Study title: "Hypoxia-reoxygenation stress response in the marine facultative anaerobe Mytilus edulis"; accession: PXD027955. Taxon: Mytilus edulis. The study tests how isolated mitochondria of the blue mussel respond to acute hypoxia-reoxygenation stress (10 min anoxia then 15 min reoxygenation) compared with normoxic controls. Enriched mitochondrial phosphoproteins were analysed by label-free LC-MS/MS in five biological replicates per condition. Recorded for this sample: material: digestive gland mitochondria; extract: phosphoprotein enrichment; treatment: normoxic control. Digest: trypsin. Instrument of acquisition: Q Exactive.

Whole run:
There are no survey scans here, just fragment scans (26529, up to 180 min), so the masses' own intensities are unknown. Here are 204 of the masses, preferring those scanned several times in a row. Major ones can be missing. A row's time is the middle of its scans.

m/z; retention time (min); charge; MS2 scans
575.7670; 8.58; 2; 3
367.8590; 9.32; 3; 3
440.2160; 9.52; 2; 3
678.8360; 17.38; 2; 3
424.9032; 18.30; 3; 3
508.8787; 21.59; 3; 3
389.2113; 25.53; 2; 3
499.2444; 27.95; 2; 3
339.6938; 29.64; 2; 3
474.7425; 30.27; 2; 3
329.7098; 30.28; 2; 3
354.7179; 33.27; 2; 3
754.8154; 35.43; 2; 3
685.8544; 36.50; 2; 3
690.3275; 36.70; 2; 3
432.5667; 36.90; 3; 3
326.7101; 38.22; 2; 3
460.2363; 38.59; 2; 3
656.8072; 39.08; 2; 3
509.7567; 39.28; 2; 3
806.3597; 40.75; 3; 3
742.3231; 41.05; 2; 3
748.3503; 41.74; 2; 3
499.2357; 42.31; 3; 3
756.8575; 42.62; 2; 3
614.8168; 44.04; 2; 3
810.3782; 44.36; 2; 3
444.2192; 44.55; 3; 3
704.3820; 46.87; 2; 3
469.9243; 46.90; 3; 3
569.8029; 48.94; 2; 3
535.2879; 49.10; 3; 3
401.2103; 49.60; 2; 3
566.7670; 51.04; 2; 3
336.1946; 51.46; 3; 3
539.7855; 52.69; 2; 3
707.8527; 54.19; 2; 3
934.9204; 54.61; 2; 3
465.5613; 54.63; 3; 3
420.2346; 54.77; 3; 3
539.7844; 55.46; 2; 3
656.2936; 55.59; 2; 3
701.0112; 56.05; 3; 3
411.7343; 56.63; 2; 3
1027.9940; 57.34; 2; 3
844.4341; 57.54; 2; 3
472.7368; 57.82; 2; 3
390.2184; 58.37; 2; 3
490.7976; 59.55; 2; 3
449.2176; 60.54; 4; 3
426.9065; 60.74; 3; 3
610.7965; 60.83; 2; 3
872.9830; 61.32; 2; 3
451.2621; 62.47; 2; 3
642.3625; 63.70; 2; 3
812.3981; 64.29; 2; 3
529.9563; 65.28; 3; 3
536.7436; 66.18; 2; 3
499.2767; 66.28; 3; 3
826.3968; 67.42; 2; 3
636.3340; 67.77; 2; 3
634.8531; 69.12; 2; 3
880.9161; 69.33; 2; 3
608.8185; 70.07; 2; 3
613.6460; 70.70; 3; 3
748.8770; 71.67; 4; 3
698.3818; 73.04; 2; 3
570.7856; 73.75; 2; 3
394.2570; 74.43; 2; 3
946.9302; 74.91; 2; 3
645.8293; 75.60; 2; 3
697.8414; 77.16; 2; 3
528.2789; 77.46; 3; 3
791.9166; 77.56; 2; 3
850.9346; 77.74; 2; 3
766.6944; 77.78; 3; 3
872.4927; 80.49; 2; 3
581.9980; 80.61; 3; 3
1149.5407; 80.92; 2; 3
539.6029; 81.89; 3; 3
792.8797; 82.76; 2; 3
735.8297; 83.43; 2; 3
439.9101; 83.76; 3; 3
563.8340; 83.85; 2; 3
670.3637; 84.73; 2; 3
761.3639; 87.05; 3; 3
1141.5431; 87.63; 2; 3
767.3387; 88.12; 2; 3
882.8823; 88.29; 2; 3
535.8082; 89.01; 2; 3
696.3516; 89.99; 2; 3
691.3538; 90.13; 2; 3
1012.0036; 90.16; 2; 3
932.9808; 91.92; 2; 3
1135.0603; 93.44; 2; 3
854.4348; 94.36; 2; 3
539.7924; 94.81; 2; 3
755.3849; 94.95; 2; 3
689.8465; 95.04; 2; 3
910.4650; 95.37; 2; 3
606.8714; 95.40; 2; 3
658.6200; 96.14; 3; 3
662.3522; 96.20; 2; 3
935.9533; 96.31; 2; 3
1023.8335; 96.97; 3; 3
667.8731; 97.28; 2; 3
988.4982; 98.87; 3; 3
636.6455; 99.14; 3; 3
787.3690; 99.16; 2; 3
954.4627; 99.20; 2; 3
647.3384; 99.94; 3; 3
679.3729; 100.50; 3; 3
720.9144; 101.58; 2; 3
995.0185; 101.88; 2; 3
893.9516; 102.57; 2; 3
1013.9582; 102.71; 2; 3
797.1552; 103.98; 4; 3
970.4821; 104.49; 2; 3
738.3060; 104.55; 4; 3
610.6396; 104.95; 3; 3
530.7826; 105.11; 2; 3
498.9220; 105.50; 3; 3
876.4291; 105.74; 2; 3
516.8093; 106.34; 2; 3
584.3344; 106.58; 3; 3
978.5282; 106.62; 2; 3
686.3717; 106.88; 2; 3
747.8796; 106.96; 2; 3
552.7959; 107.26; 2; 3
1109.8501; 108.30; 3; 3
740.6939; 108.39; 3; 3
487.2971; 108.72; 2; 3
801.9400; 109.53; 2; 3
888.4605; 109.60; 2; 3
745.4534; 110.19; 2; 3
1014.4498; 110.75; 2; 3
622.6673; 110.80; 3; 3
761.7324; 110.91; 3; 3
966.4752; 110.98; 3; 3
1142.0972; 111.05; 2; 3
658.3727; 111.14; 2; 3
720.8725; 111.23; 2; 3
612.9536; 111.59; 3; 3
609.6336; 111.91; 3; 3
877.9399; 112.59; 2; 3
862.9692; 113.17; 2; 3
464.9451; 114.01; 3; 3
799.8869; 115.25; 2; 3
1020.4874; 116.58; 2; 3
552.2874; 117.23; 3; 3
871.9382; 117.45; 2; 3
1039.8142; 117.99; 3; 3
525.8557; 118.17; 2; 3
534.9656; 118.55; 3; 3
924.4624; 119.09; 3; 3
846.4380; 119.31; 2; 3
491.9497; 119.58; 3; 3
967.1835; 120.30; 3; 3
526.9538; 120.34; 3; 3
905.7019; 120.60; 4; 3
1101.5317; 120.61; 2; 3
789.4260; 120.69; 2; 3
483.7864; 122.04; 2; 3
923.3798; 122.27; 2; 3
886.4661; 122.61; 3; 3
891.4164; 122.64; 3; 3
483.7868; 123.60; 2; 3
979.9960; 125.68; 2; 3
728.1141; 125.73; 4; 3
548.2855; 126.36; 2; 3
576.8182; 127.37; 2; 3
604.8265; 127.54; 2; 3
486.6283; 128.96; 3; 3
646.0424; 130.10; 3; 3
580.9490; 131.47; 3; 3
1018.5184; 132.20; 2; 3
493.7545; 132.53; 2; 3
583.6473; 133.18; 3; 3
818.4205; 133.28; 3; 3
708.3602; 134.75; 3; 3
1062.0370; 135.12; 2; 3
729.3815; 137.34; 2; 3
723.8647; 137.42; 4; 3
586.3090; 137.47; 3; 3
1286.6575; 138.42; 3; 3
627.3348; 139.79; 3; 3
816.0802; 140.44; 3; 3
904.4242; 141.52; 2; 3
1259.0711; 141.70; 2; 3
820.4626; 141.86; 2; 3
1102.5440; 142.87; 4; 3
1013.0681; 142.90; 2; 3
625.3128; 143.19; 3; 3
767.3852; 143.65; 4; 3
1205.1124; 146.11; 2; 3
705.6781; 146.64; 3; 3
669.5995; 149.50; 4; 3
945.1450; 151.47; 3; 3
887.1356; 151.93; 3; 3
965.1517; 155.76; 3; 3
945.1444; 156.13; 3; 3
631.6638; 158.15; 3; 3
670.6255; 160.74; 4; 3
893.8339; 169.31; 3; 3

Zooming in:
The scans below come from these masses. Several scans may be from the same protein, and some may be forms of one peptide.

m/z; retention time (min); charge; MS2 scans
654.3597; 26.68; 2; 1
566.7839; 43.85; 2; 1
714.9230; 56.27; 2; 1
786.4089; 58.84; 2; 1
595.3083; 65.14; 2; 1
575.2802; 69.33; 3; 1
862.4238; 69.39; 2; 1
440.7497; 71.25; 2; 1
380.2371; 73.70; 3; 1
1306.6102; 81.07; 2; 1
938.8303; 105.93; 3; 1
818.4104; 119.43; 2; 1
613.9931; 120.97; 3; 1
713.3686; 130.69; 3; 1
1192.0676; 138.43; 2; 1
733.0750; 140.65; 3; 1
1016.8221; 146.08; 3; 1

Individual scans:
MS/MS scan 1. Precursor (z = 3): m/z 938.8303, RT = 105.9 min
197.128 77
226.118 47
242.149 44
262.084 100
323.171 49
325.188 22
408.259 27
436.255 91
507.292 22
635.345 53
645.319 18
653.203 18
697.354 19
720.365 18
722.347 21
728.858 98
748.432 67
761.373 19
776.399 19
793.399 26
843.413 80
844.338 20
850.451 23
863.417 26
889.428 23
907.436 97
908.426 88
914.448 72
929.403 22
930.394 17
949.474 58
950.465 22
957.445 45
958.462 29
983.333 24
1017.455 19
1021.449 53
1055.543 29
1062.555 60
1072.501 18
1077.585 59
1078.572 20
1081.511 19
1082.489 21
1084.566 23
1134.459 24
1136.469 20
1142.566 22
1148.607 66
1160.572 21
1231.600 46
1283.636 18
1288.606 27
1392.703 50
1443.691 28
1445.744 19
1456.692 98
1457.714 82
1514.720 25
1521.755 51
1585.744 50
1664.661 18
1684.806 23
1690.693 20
Leading candidate: ADQPPQIAQIPVVPAGPINPTTEQM[Oxidation]GK selected as M+1 - 0.80
From: TOM1-like protein 2,Target of Myb protein 1,TOM1-like protein 1 (MEDL_52278, A0A8S3UB76), if the peptide is right
Peak labels:
1456.692,y14
728.858,y14^2+
907.436,y8
436.255,internal PPQI
1062.555,b10
949.474,b9
635.345,internal PPQIAQ
1021.449,y9
1392.703,y14-CH4SO
323.171,internal QPP
226.118,internal PAG
1231.600,y11
1288.606,y12
325.188,internal PIN
507.292,internal PPQIA
1142.566,b11-NH3
645.319,y6-CH4SO

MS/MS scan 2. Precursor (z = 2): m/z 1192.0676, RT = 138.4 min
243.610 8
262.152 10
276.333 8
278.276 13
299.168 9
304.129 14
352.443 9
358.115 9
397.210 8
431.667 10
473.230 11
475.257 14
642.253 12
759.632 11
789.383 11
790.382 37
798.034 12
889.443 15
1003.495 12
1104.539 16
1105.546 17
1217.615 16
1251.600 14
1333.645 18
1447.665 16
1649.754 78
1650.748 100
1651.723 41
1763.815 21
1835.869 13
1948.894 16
Leading candidate: unidentified

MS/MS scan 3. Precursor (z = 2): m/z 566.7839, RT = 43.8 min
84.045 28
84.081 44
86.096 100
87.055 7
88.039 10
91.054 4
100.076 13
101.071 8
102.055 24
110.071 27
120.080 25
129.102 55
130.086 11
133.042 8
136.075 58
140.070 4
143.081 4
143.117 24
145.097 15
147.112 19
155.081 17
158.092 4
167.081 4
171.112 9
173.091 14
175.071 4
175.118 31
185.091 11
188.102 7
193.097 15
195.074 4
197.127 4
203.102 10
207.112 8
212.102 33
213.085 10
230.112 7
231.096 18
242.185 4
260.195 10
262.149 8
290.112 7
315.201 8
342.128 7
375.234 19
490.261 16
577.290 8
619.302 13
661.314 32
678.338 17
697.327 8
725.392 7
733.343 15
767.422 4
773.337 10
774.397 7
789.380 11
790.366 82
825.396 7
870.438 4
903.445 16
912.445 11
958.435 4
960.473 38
Leading candidate: ATGLGNEDLSR - 0.99
From: a variant or close relative of Uncharacterized protein (MEDL_10751, A0A8S3QKQ5)
Peak labels:
86.096,imm. L/I
790.366,y7
960.473,y9
212.102,b3-H2O
175.118,y1
84.045,imm. E-H2O
143.117,internal GL-CO
102.055,imm. E
375.234,y3
155.081,b2-H2O
490.261,y4
903.445,y8
145.097,a2
733.343,y6
173.091,b2
619.302,y5
773.337,y7-NH3
88.039,imm. D
171.112,internal GL
262.149,y2
230.112,b3
87.055,imm. N
958.435,b10
158.092,y1-NH3

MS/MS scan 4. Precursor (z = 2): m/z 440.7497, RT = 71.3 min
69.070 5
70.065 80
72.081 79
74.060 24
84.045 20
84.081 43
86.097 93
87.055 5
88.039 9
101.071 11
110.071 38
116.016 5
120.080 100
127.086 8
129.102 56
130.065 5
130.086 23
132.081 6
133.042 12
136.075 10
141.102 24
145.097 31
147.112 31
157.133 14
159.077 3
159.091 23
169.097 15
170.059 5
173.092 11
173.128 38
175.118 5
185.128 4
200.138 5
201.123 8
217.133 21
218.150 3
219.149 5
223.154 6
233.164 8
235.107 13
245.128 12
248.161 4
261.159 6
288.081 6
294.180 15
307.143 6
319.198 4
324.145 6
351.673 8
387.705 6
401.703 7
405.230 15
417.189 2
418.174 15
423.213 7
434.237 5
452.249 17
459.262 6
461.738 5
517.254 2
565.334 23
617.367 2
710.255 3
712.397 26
Leading candidate: APFIGTFK - 0.99
From: Uncharacterized protein (MEDL_10751, A0A8S3QKQ5)
Peak labels:
120.080,imm. F
86.097,imm. L/I
70.065,imm. P
129.102,y1-H2O
84.081,imm. K-NH3
147.112,y1
712.397,y6
74.060,imm. T
141.102,a2
130.086,y1-NH3
565.334,y5
217.133,internal PF-CO
452.249,y4
169.097,b2
405.230,y7^2+
294.180,y2
245.128,internal PF
233.164,internal FI-CO
261.159,internal FI
434.237,y4-H2O
159.077,internal GT

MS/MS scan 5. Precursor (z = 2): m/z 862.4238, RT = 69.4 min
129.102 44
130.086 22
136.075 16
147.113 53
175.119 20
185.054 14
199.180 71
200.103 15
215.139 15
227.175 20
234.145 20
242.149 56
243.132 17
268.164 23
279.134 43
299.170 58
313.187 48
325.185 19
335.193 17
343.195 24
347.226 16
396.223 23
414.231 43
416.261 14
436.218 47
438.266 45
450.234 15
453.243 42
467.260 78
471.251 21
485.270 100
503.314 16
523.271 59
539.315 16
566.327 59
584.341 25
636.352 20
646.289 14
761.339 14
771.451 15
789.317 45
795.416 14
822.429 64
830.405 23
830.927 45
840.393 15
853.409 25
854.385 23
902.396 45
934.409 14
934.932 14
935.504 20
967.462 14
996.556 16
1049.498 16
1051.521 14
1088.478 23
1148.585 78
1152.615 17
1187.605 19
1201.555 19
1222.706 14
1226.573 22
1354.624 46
Leading candidate: GSQTYDHIWITSSTK - 0.90
From: Uncharacterized protein (MEDL_10751, A0A8S3QKQ5)
Peak labels:
822.429,y7
523.271,y5
147.113,y1
789.317,b7
902.396,b8
129.102,y1-H2O
853.409,prec-H2O^2+
1088.478,b9
130.086,y1-NH3
935.504,y8
636.352,y6
1187.605,y10
1201.555,b10
335.193,y3
136.075,imm. Y

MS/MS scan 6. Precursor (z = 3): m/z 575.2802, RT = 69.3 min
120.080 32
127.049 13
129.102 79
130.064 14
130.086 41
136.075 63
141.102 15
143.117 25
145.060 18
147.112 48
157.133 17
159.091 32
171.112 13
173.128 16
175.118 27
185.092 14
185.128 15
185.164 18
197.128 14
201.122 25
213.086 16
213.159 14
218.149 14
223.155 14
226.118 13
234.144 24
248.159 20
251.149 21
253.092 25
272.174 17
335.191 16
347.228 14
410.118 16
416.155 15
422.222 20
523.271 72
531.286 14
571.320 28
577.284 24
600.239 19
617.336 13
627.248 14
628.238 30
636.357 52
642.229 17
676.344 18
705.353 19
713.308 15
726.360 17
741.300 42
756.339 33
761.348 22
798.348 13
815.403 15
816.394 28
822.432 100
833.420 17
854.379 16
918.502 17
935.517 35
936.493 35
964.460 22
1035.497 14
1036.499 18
Same neutral mass as scan 5, in a different charge state and at about the same time. Recurring here: scan 5's y1, y3, y5, y6, y7 and y8.
Leading candidate: GSQTYDHIWITSSTK - 0.99
From: Uncharacterized protein (MEDL_10751, A0A8S3QKQ5)
Peak labels:
822.432,y7
129.102,y1-H2O
523.271,y5
136.075,imm. Y
636.357,y6
147.112,y1
130.086,y1-NH3
935.517,y8
159.091,imm. W
248.159,y2
422.222,y4
145.060,b2
726.360,y12^2+
335.191,y3
416.155,internal YDH
127.049,b2-H2O

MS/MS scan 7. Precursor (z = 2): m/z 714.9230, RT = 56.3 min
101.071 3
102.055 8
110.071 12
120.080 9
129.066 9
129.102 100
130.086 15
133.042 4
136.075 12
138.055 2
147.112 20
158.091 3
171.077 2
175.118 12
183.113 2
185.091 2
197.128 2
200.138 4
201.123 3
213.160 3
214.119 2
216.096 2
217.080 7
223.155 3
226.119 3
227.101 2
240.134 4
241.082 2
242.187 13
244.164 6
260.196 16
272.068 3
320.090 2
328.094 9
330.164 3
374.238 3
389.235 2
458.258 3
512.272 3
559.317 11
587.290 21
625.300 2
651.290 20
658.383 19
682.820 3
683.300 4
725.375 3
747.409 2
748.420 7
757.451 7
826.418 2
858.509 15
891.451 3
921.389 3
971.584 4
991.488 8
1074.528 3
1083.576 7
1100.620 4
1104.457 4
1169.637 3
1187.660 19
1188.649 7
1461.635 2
Leading candidate: LKSELTVVNANIK - 0.99
From: TOM1-like protein 2,Target of Myb protein 1,TOM1-like protein 1 (MEDL_52278, A0A8S3UB76)
Peak labels:
129.102,y1-H2O
147.112,y1
1187.660,y11
658.383,y6
260.196,y2
130.086,y1-NH3
858.509,y8
242.187,b2
559.317,y5
102.055,imm. E
757.451,y7
971.584,y9
1100.620,y10
1169.637,b11
458.258,b4
374.238,y3
330.164,internal SEL

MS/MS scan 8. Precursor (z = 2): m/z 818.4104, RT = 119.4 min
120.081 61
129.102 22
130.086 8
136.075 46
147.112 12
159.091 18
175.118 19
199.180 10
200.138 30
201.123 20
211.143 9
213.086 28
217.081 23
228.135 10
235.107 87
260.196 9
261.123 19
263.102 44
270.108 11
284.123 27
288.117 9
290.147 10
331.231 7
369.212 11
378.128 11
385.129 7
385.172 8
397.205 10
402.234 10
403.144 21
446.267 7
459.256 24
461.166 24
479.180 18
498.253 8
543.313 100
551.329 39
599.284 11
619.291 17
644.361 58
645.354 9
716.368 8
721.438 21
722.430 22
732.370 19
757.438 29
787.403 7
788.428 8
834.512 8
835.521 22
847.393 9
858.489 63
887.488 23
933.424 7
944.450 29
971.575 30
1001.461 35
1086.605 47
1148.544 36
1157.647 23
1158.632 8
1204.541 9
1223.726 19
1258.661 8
Leading candidate: DFDTADLTITPDAIK - 0.99
From: Uncharacterized protein (MEDL_10751, A0A8S3QKQ5)
Peak labels:
543.313,y5
235.107,a2
858.489,y8
120.081,imm. F
644.361,y6
1086.605,y10
263.102,b2
971.575,y9
757.438,y7
213.086,internal PD
284.123,internal PDA
461.166,b4-H2O
217.081,internal DT
1157.647,y11
129.102,y1-H2O
403.144,internal DTAD
479.180,b4
147.112,y1
378.128,b3
270.108,internal DTA-H2O
397.205,internal PDAI
260.196,y2
288.117,internal DTA
130.086,y1-NH3
385.172,internal TPDA
331.231,y3

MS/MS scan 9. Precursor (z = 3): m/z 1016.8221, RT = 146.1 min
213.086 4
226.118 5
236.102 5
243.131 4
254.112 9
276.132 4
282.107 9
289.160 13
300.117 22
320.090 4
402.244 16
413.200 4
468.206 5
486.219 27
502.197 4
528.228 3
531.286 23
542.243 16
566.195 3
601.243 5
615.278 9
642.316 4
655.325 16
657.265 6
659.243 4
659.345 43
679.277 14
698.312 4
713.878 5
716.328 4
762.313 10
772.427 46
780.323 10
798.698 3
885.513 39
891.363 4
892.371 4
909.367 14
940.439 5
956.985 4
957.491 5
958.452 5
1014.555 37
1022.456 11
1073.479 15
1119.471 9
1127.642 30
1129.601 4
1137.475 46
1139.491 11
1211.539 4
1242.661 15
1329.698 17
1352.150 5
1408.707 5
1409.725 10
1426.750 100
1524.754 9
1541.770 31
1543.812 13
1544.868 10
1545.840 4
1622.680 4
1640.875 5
Leading candidate: VM[Oxidation]GDM[Oxidation]LTELDPSSVDPSDLELLQELNR - 0.99
From: TOM1-like protein 2,Target of Myb protein 1,TOM1-like protein 1 (MEDL_52278, A0A8S3UB76)
Peak labels:
1426.750,y12
1137.475,b10
772.427,y6
659.345,y5
885.513,y7
1014.555,y8
1541.770,y13
1127.642,y9
486.219,internal PSSVD
531.286,y4
300.117,internal DPS
1329.698,y11
542.243,internal PSDLE
402.244,y3
655.325,internal PSDLEL
1073.479,b10-CH4SO
1242.661,y10
679.277,b6
909.367,b8
289.160,y2
1022.456,b9
1409.725,y12-NH3
762.313,b7-H2O
780.323,b7
1524.754,y13-NH3
282.107,internal DPS-H2O
615.278,b6-CH4SO
1119.471,b10-H2O
713.878,y12^2+
958.452,b9-CH4SO
413.200,internal LDPS
502.197,b5-CH4SO
642.316,y5-NH3
716.328,b7-CH4SO
320.090,internal M[Oxidation]GD
213.086,internal DP
892.371,b8-H2O isotope
891.363,b8-H2O
1622.680,b15
243.131,internal EL
566.195,b5

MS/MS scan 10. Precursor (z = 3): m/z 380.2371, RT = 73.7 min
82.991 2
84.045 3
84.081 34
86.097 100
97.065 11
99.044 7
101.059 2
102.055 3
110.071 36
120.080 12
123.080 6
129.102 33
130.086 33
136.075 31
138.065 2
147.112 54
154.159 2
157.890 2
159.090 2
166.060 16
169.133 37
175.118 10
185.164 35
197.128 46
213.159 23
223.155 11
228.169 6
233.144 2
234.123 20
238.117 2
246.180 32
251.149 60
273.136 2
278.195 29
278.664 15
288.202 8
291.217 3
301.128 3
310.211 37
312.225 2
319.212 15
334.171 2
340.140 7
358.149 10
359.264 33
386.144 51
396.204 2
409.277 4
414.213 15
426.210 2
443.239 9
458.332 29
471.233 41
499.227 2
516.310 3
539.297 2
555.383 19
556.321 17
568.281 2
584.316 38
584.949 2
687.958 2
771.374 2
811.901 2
Leading candidate: LHYGLPVLVK - 0.99
From: CTNNB1 (MEDL_30816, A0A8S3S9Q1)
Peak labels:
86.097,imm. L/I
251.149,b2
147.112,y1
197.128,internal PV
471.233,b4
584.316,b5
310.211,internal LPV
169.133,internal PV-CO
110.071,imm. H
185.164,internal VL-CO
84.081,imm. K-NH3
359.264,y3
129.102,y1-H2O
130.086,y1-NH3
246.180,y2
136.075,imm. Y
278.195,y5^2+
458.332,y4
213.159,internal VL
555.383,y5
556.321,a5
414.213,b3
223.155,a2
358.149,internal HYG
443.239,a4
228.169,y2-H2O
409.277,internal PVLV
301.128,internal HY
396.204,b3-H2O
312.225,internal VLV
273.136,internal HY-CO

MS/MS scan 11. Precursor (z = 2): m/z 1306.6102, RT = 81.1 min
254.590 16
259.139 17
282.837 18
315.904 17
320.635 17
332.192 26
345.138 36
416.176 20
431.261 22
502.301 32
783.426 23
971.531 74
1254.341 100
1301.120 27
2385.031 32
Leading candidate: TQDAYANQQEDQFTGGGLGQAVNAK selected as M+1 - 0.85
From: TOM1-like protein 2,Target of Myb protein 1,TOM1-like protein 1 (MEDL_52278, A0A8S3UB76)
Peak labels:
971.531,y11
345.138,b3
502.301,y5
332.192,y3
783.426,y8-NH3
431.261,y4
416.176,b4

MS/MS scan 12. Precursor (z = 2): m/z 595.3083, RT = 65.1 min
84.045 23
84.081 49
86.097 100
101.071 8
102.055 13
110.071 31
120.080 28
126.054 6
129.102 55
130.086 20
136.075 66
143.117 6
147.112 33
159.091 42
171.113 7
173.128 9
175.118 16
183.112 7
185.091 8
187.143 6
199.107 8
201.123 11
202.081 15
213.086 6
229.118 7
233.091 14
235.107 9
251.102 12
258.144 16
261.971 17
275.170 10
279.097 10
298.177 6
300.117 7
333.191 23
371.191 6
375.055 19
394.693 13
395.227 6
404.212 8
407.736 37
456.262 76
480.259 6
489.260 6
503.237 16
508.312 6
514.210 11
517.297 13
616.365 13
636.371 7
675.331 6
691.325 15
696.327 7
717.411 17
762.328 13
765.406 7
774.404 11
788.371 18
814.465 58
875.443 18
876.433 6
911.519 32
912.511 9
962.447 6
Leading candidate: YDPPTVLQEK - 0.99
From: TOM1-like protein 2,Target of Myb protein 1,TOM1-like protein 1 (MEDL_52278, A0A8S3UB76)
Peak labels:
86.097,imm. L/I
456.262,y8^2+
136.075,imm. Y
814.465,y7
129.102,y1-H2O
84.081,imm. K-NH3
407.736,y7^2+
147.112,y1
911.519,y8
84.045,imm. E-H2O
130.086,y1-NH3
717.411,y6
258.144,y2-H2O
616.365,y5
102.055,imm. E
517.297,y4
251.102,a2
201.123,internal TV
279.097,b2
173.128,internal TV-CO
404.212,y3
101.071,imm. Q
185.091,internal DP-CO
199.107,internal PT
636.371,internal PPTVLQ
183.112,internal TV-H2O
171.113,internal PT-CO
371.191,internal LQE
508.312,internal PPTVL
213.086,internal DP
395.227,internal PPTV
298.177,internal PTV

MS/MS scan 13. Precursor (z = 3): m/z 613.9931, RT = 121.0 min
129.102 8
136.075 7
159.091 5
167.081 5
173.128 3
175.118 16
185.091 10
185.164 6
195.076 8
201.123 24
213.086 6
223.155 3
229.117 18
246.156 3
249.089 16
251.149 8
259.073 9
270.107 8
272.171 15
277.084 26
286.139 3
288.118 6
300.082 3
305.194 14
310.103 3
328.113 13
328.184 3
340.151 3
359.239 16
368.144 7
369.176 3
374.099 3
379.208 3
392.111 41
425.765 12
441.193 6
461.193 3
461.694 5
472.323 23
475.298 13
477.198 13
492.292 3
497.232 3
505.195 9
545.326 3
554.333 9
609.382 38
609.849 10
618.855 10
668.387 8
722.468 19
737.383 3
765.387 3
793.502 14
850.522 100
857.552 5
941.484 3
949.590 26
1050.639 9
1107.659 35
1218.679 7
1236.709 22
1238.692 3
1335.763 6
Leading candidate: M[Oxidation]EDIVEGTVGALHILAR - 0.99
From: CTNNB1 (MEDL_30816, A0A8S3S9Q1)
Peak labels:
850.522,y8
392.111,b3
609.382,y5
1107.659,y11
949.590,y9
277.084,b2
201.123,internal TV
472.323,y4
1236.709,y12
722.468,y6
229.117,internal DI
359.239,y3
249.089,a2
175.118,y1
793.502,y7
305.194,y5^2+
328.113,b3-CH4SO
477.198,a4
475.298,y9^2+
425.765,y8^2+
609.849,y12-H2O^2+
618.855,y12^2+
259.073,b2-H2O
554.333,y11^2+
1050.639,y10
505.195,b4
251.149,internal LH
668.387,y13^2+
270.107,internal EGT-H2O
213.086,b2-CH4SO
1335.763,y13
288.118,internal EGT
441.193,b4-CH4SO
223.155,internal LH-CO
246.156,y2
328.184,internal DIV
173.128,internal TV-CO
379.208,internal GALH
374.099,b3-H2O
286.139,internal VEG
545.326,y11-H2O^2+

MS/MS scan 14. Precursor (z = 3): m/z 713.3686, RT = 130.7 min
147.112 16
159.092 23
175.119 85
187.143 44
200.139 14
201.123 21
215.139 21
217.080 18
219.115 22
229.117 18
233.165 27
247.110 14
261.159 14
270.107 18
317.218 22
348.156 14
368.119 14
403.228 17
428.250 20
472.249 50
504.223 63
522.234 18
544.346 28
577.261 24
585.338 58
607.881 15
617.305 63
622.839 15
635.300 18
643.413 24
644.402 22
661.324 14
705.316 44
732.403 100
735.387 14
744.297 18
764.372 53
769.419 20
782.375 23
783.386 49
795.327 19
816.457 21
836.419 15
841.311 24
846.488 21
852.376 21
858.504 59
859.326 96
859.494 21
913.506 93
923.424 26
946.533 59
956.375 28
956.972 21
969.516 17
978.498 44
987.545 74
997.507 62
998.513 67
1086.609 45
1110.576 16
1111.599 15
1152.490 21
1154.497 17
Leading candidate: M[Oxidation]VTDLEFAQVESQVVQGLK selected as M+1 - 0.99
From: CHMP6 (MEDL_42026, A0A8S3TJC3)
Peak labels:
987.545,y9
858.504,y8
1086.609,y10
705.316,b6
544.346,y5
923.424,b8
643.413,y6
317.218,y3
219.115,a2
852.376,b7
428.250,y4-NH3
147.112,y1
247.110,b2
348.156,b3

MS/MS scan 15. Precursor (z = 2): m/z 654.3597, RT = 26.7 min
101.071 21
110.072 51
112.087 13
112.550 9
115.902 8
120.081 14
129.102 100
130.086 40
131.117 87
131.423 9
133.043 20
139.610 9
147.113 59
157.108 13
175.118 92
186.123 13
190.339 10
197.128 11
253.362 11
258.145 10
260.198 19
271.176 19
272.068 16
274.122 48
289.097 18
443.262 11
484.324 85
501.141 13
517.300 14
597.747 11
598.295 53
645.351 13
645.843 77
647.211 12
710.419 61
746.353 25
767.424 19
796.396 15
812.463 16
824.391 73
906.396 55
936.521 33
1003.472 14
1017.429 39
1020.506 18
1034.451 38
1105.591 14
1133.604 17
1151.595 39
Leading candidate: RSQPEPEPVIR - 0.99
From: TOM1-like protein 2,Target of Myb protein 1,TOM1-like protein 1 (MEDL_52278, A0A8S3UB76)
Peak labels:
175.118,y1
484.324,y4
645.843,prec-NH3^2+
824.391,b7
710.419,y6
598.295,b5
1151.595,y10
936.521,y8
101.071,imm. Q
271.176,y2-NH3
1020.506,b9
1133.604,b10
796.396,a7
1003.472,b9-NH3
112.087,imm. R-NH3
645.351,prec-H2O^2+
157.108,y1-H2O
197.128,internal PV

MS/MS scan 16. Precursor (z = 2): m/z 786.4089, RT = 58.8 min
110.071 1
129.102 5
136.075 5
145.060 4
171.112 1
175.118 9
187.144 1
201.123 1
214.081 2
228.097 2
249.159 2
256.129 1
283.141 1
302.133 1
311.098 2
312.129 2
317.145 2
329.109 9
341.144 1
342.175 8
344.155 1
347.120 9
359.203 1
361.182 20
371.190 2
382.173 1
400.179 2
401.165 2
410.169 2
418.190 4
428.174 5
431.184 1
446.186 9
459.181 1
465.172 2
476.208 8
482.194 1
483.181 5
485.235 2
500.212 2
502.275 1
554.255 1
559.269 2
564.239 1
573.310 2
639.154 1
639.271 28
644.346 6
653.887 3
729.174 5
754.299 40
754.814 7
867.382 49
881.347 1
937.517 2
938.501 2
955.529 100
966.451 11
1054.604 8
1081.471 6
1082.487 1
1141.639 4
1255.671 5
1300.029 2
Leading candidate: STGANSVPTIAAAAGQR - 0.99
From: TOM1-like protein 2,Target of Myb protein 1,TOM1-like protein 1 (MEDL_52278, A0A8S3UB76)
Peak labels:
955.529,y10
175.118,y1
1054.604,y11
644.346,y7
1255.671,y13
1141.639,y12
228.097,b3-H2O
937.517,y10-H2O
938.501,y10-NH3
573.310,y6
317.145,b4
500.212,b6-H2O
344.155,internal TGAN
502.275,y5
431.184,b5

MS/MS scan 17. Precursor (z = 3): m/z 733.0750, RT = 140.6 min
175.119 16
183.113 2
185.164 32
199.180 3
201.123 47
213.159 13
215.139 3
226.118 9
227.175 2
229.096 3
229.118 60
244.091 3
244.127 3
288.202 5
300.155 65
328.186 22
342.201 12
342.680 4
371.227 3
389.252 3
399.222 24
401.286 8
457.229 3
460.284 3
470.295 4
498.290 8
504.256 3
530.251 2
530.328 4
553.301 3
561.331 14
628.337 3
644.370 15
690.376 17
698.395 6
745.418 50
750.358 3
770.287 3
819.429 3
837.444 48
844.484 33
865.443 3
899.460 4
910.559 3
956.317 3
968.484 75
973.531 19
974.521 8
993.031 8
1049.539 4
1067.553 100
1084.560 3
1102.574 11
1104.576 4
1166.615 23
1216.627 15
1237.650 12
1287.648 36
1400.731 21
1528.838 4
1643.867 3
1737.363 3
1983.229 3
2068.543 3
Leading candidate: LVDLLDKIANEEVTNELLR - 0.99
From: TOM1-like protein 2,Target of Myb protein 1,TOM1-like protein 1 (MEDL_52278, A0A8S3UB76)
Peak labels:
745.418,y6
1287.648,y11
844.484,y7
185.164,a2
328.186,b3
1400.731,y12
973.531,y8
175.119,y1
1216.627,y10
644.370,y5
213.159,b2
342.201,internal DLL
1102.574,y9
993.031,y17^2+
401.286,y3
288.202,y2
530.328,y4
470.295,internal LLDK
1528.838,y13
1643.867,y14
910.559,b8
1084.560,y9-H2O
457.229,internal DLLD

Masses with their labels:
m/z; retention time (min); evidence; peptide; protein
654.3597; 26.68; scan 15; RSQPEPEPVIR; TOM1-like protein 2,Target of Myb protein 1,TOM1-like protein 1 (A0A8S3UB76)
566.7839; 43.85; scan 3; ATGLGNEDLSR; a variant or close relative of Uncharacterized protein (A0A8S3QKQ5)
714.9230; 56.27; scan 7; LKSELTVVNANIK; TOM1-like protein 2,Target of Myb protein 1,TOM1-like protein 1 (A0A8S3UB76)
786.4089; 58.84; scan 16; STGANSVPTIAAAAGQR; TOM1-like protein 2,Target of Myb protein 1,TOM1-like protein 1 (A0A8S3UB76)
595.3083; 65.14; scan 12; YDPPTVLQEK; TOM1-like protein 2,Target of Myb protein 1,TOM1-like protein 1 (A0A8S3UB76)
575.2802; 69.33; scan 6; GSQTYDHIWITSSTK; Uncharacterized protein (A0A8S3QKQ5)
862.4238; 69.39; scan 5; GSQTYDHIWITSSTK; Uncharacterized protein (A0A8S3QKQ5)
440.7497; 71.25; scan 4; APFIGTFK; Uncharacterized protein (A0A8S3QKQ5)
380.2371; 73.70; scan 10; LHYGLPVLVK; CTNNB1 (A0A8S3S9Q1)
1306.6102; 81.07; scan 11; TQDAYANQQEDQFTGGGLGQAVNAK selected as M+1; TOM1-like protein 2,Target of Myb protein 1,TOM1-like protein 1 (A0A8S3UB76)
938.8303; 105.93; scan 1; ADQPPQIAQIPVVPAGPINPTTEQM[Oxidation]GK selected as M+1 (uncertain); TOM1-like protein 2,Target of Myb protein 1,TOM1-like protein 1 (A0A8S3UB76), if the peptide is right
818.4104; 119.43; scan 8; DFDTADLTITPDAIK; Uncharacterized protein (A0A8S3QKQ5)
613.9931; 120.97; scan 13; M[Oxidation]EDIVEGTVGALHILAR; CTNNB1 (A0A8S3S9Q1)
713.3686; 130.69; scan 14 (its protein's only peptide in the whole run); M[Oxidation]VTDLEFAQVESQVVQGLK selected as M+1; CHMP6 (A0A8S3TJC3) (rests on one peptide)
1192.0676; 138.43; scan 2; not assigned; -
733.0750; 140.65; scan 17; LVDLLDKIANEEVTNELLR; TOM1-like protein 2,Target of Myb protein 1,TOM1-like protein 1 (A0A8S3UB76)
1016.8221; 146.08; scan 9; VM[Oxidation]GDM[Oxidation]LTELDPSSVDPSDLELLQELNR; TOM1-like protein 2,Target of Myb protein 1,TOM1-like protein 1 (A0A8S3UB76)

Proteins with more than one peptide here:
- Scans 3, 4, 5, 6 and 8: 4 peptides of Uncharacterized protein (MEDL_10751, A0A8S3QKQ5) or of its close relatives.
- Scans 7, 9, 11, 12, 15, 16 and 17: 7 peptides of TOM1-like protein 2,Target of Myb protein 1,TOM1-like protein 1 (MEDL_52278, A0A8S3UB76). These scans cover residues 110-119, 170-180, 216-255, 264-282, 396-420 and 487-503 of its 523 residues. Scan 1 may belong here too.
- Scans 10 and 13: 2 peptides of CTNNB1 (MEDL_30816, A0A8S3S9Q1). These scans cover residues 368-377 and 449-465 of its 686 residues.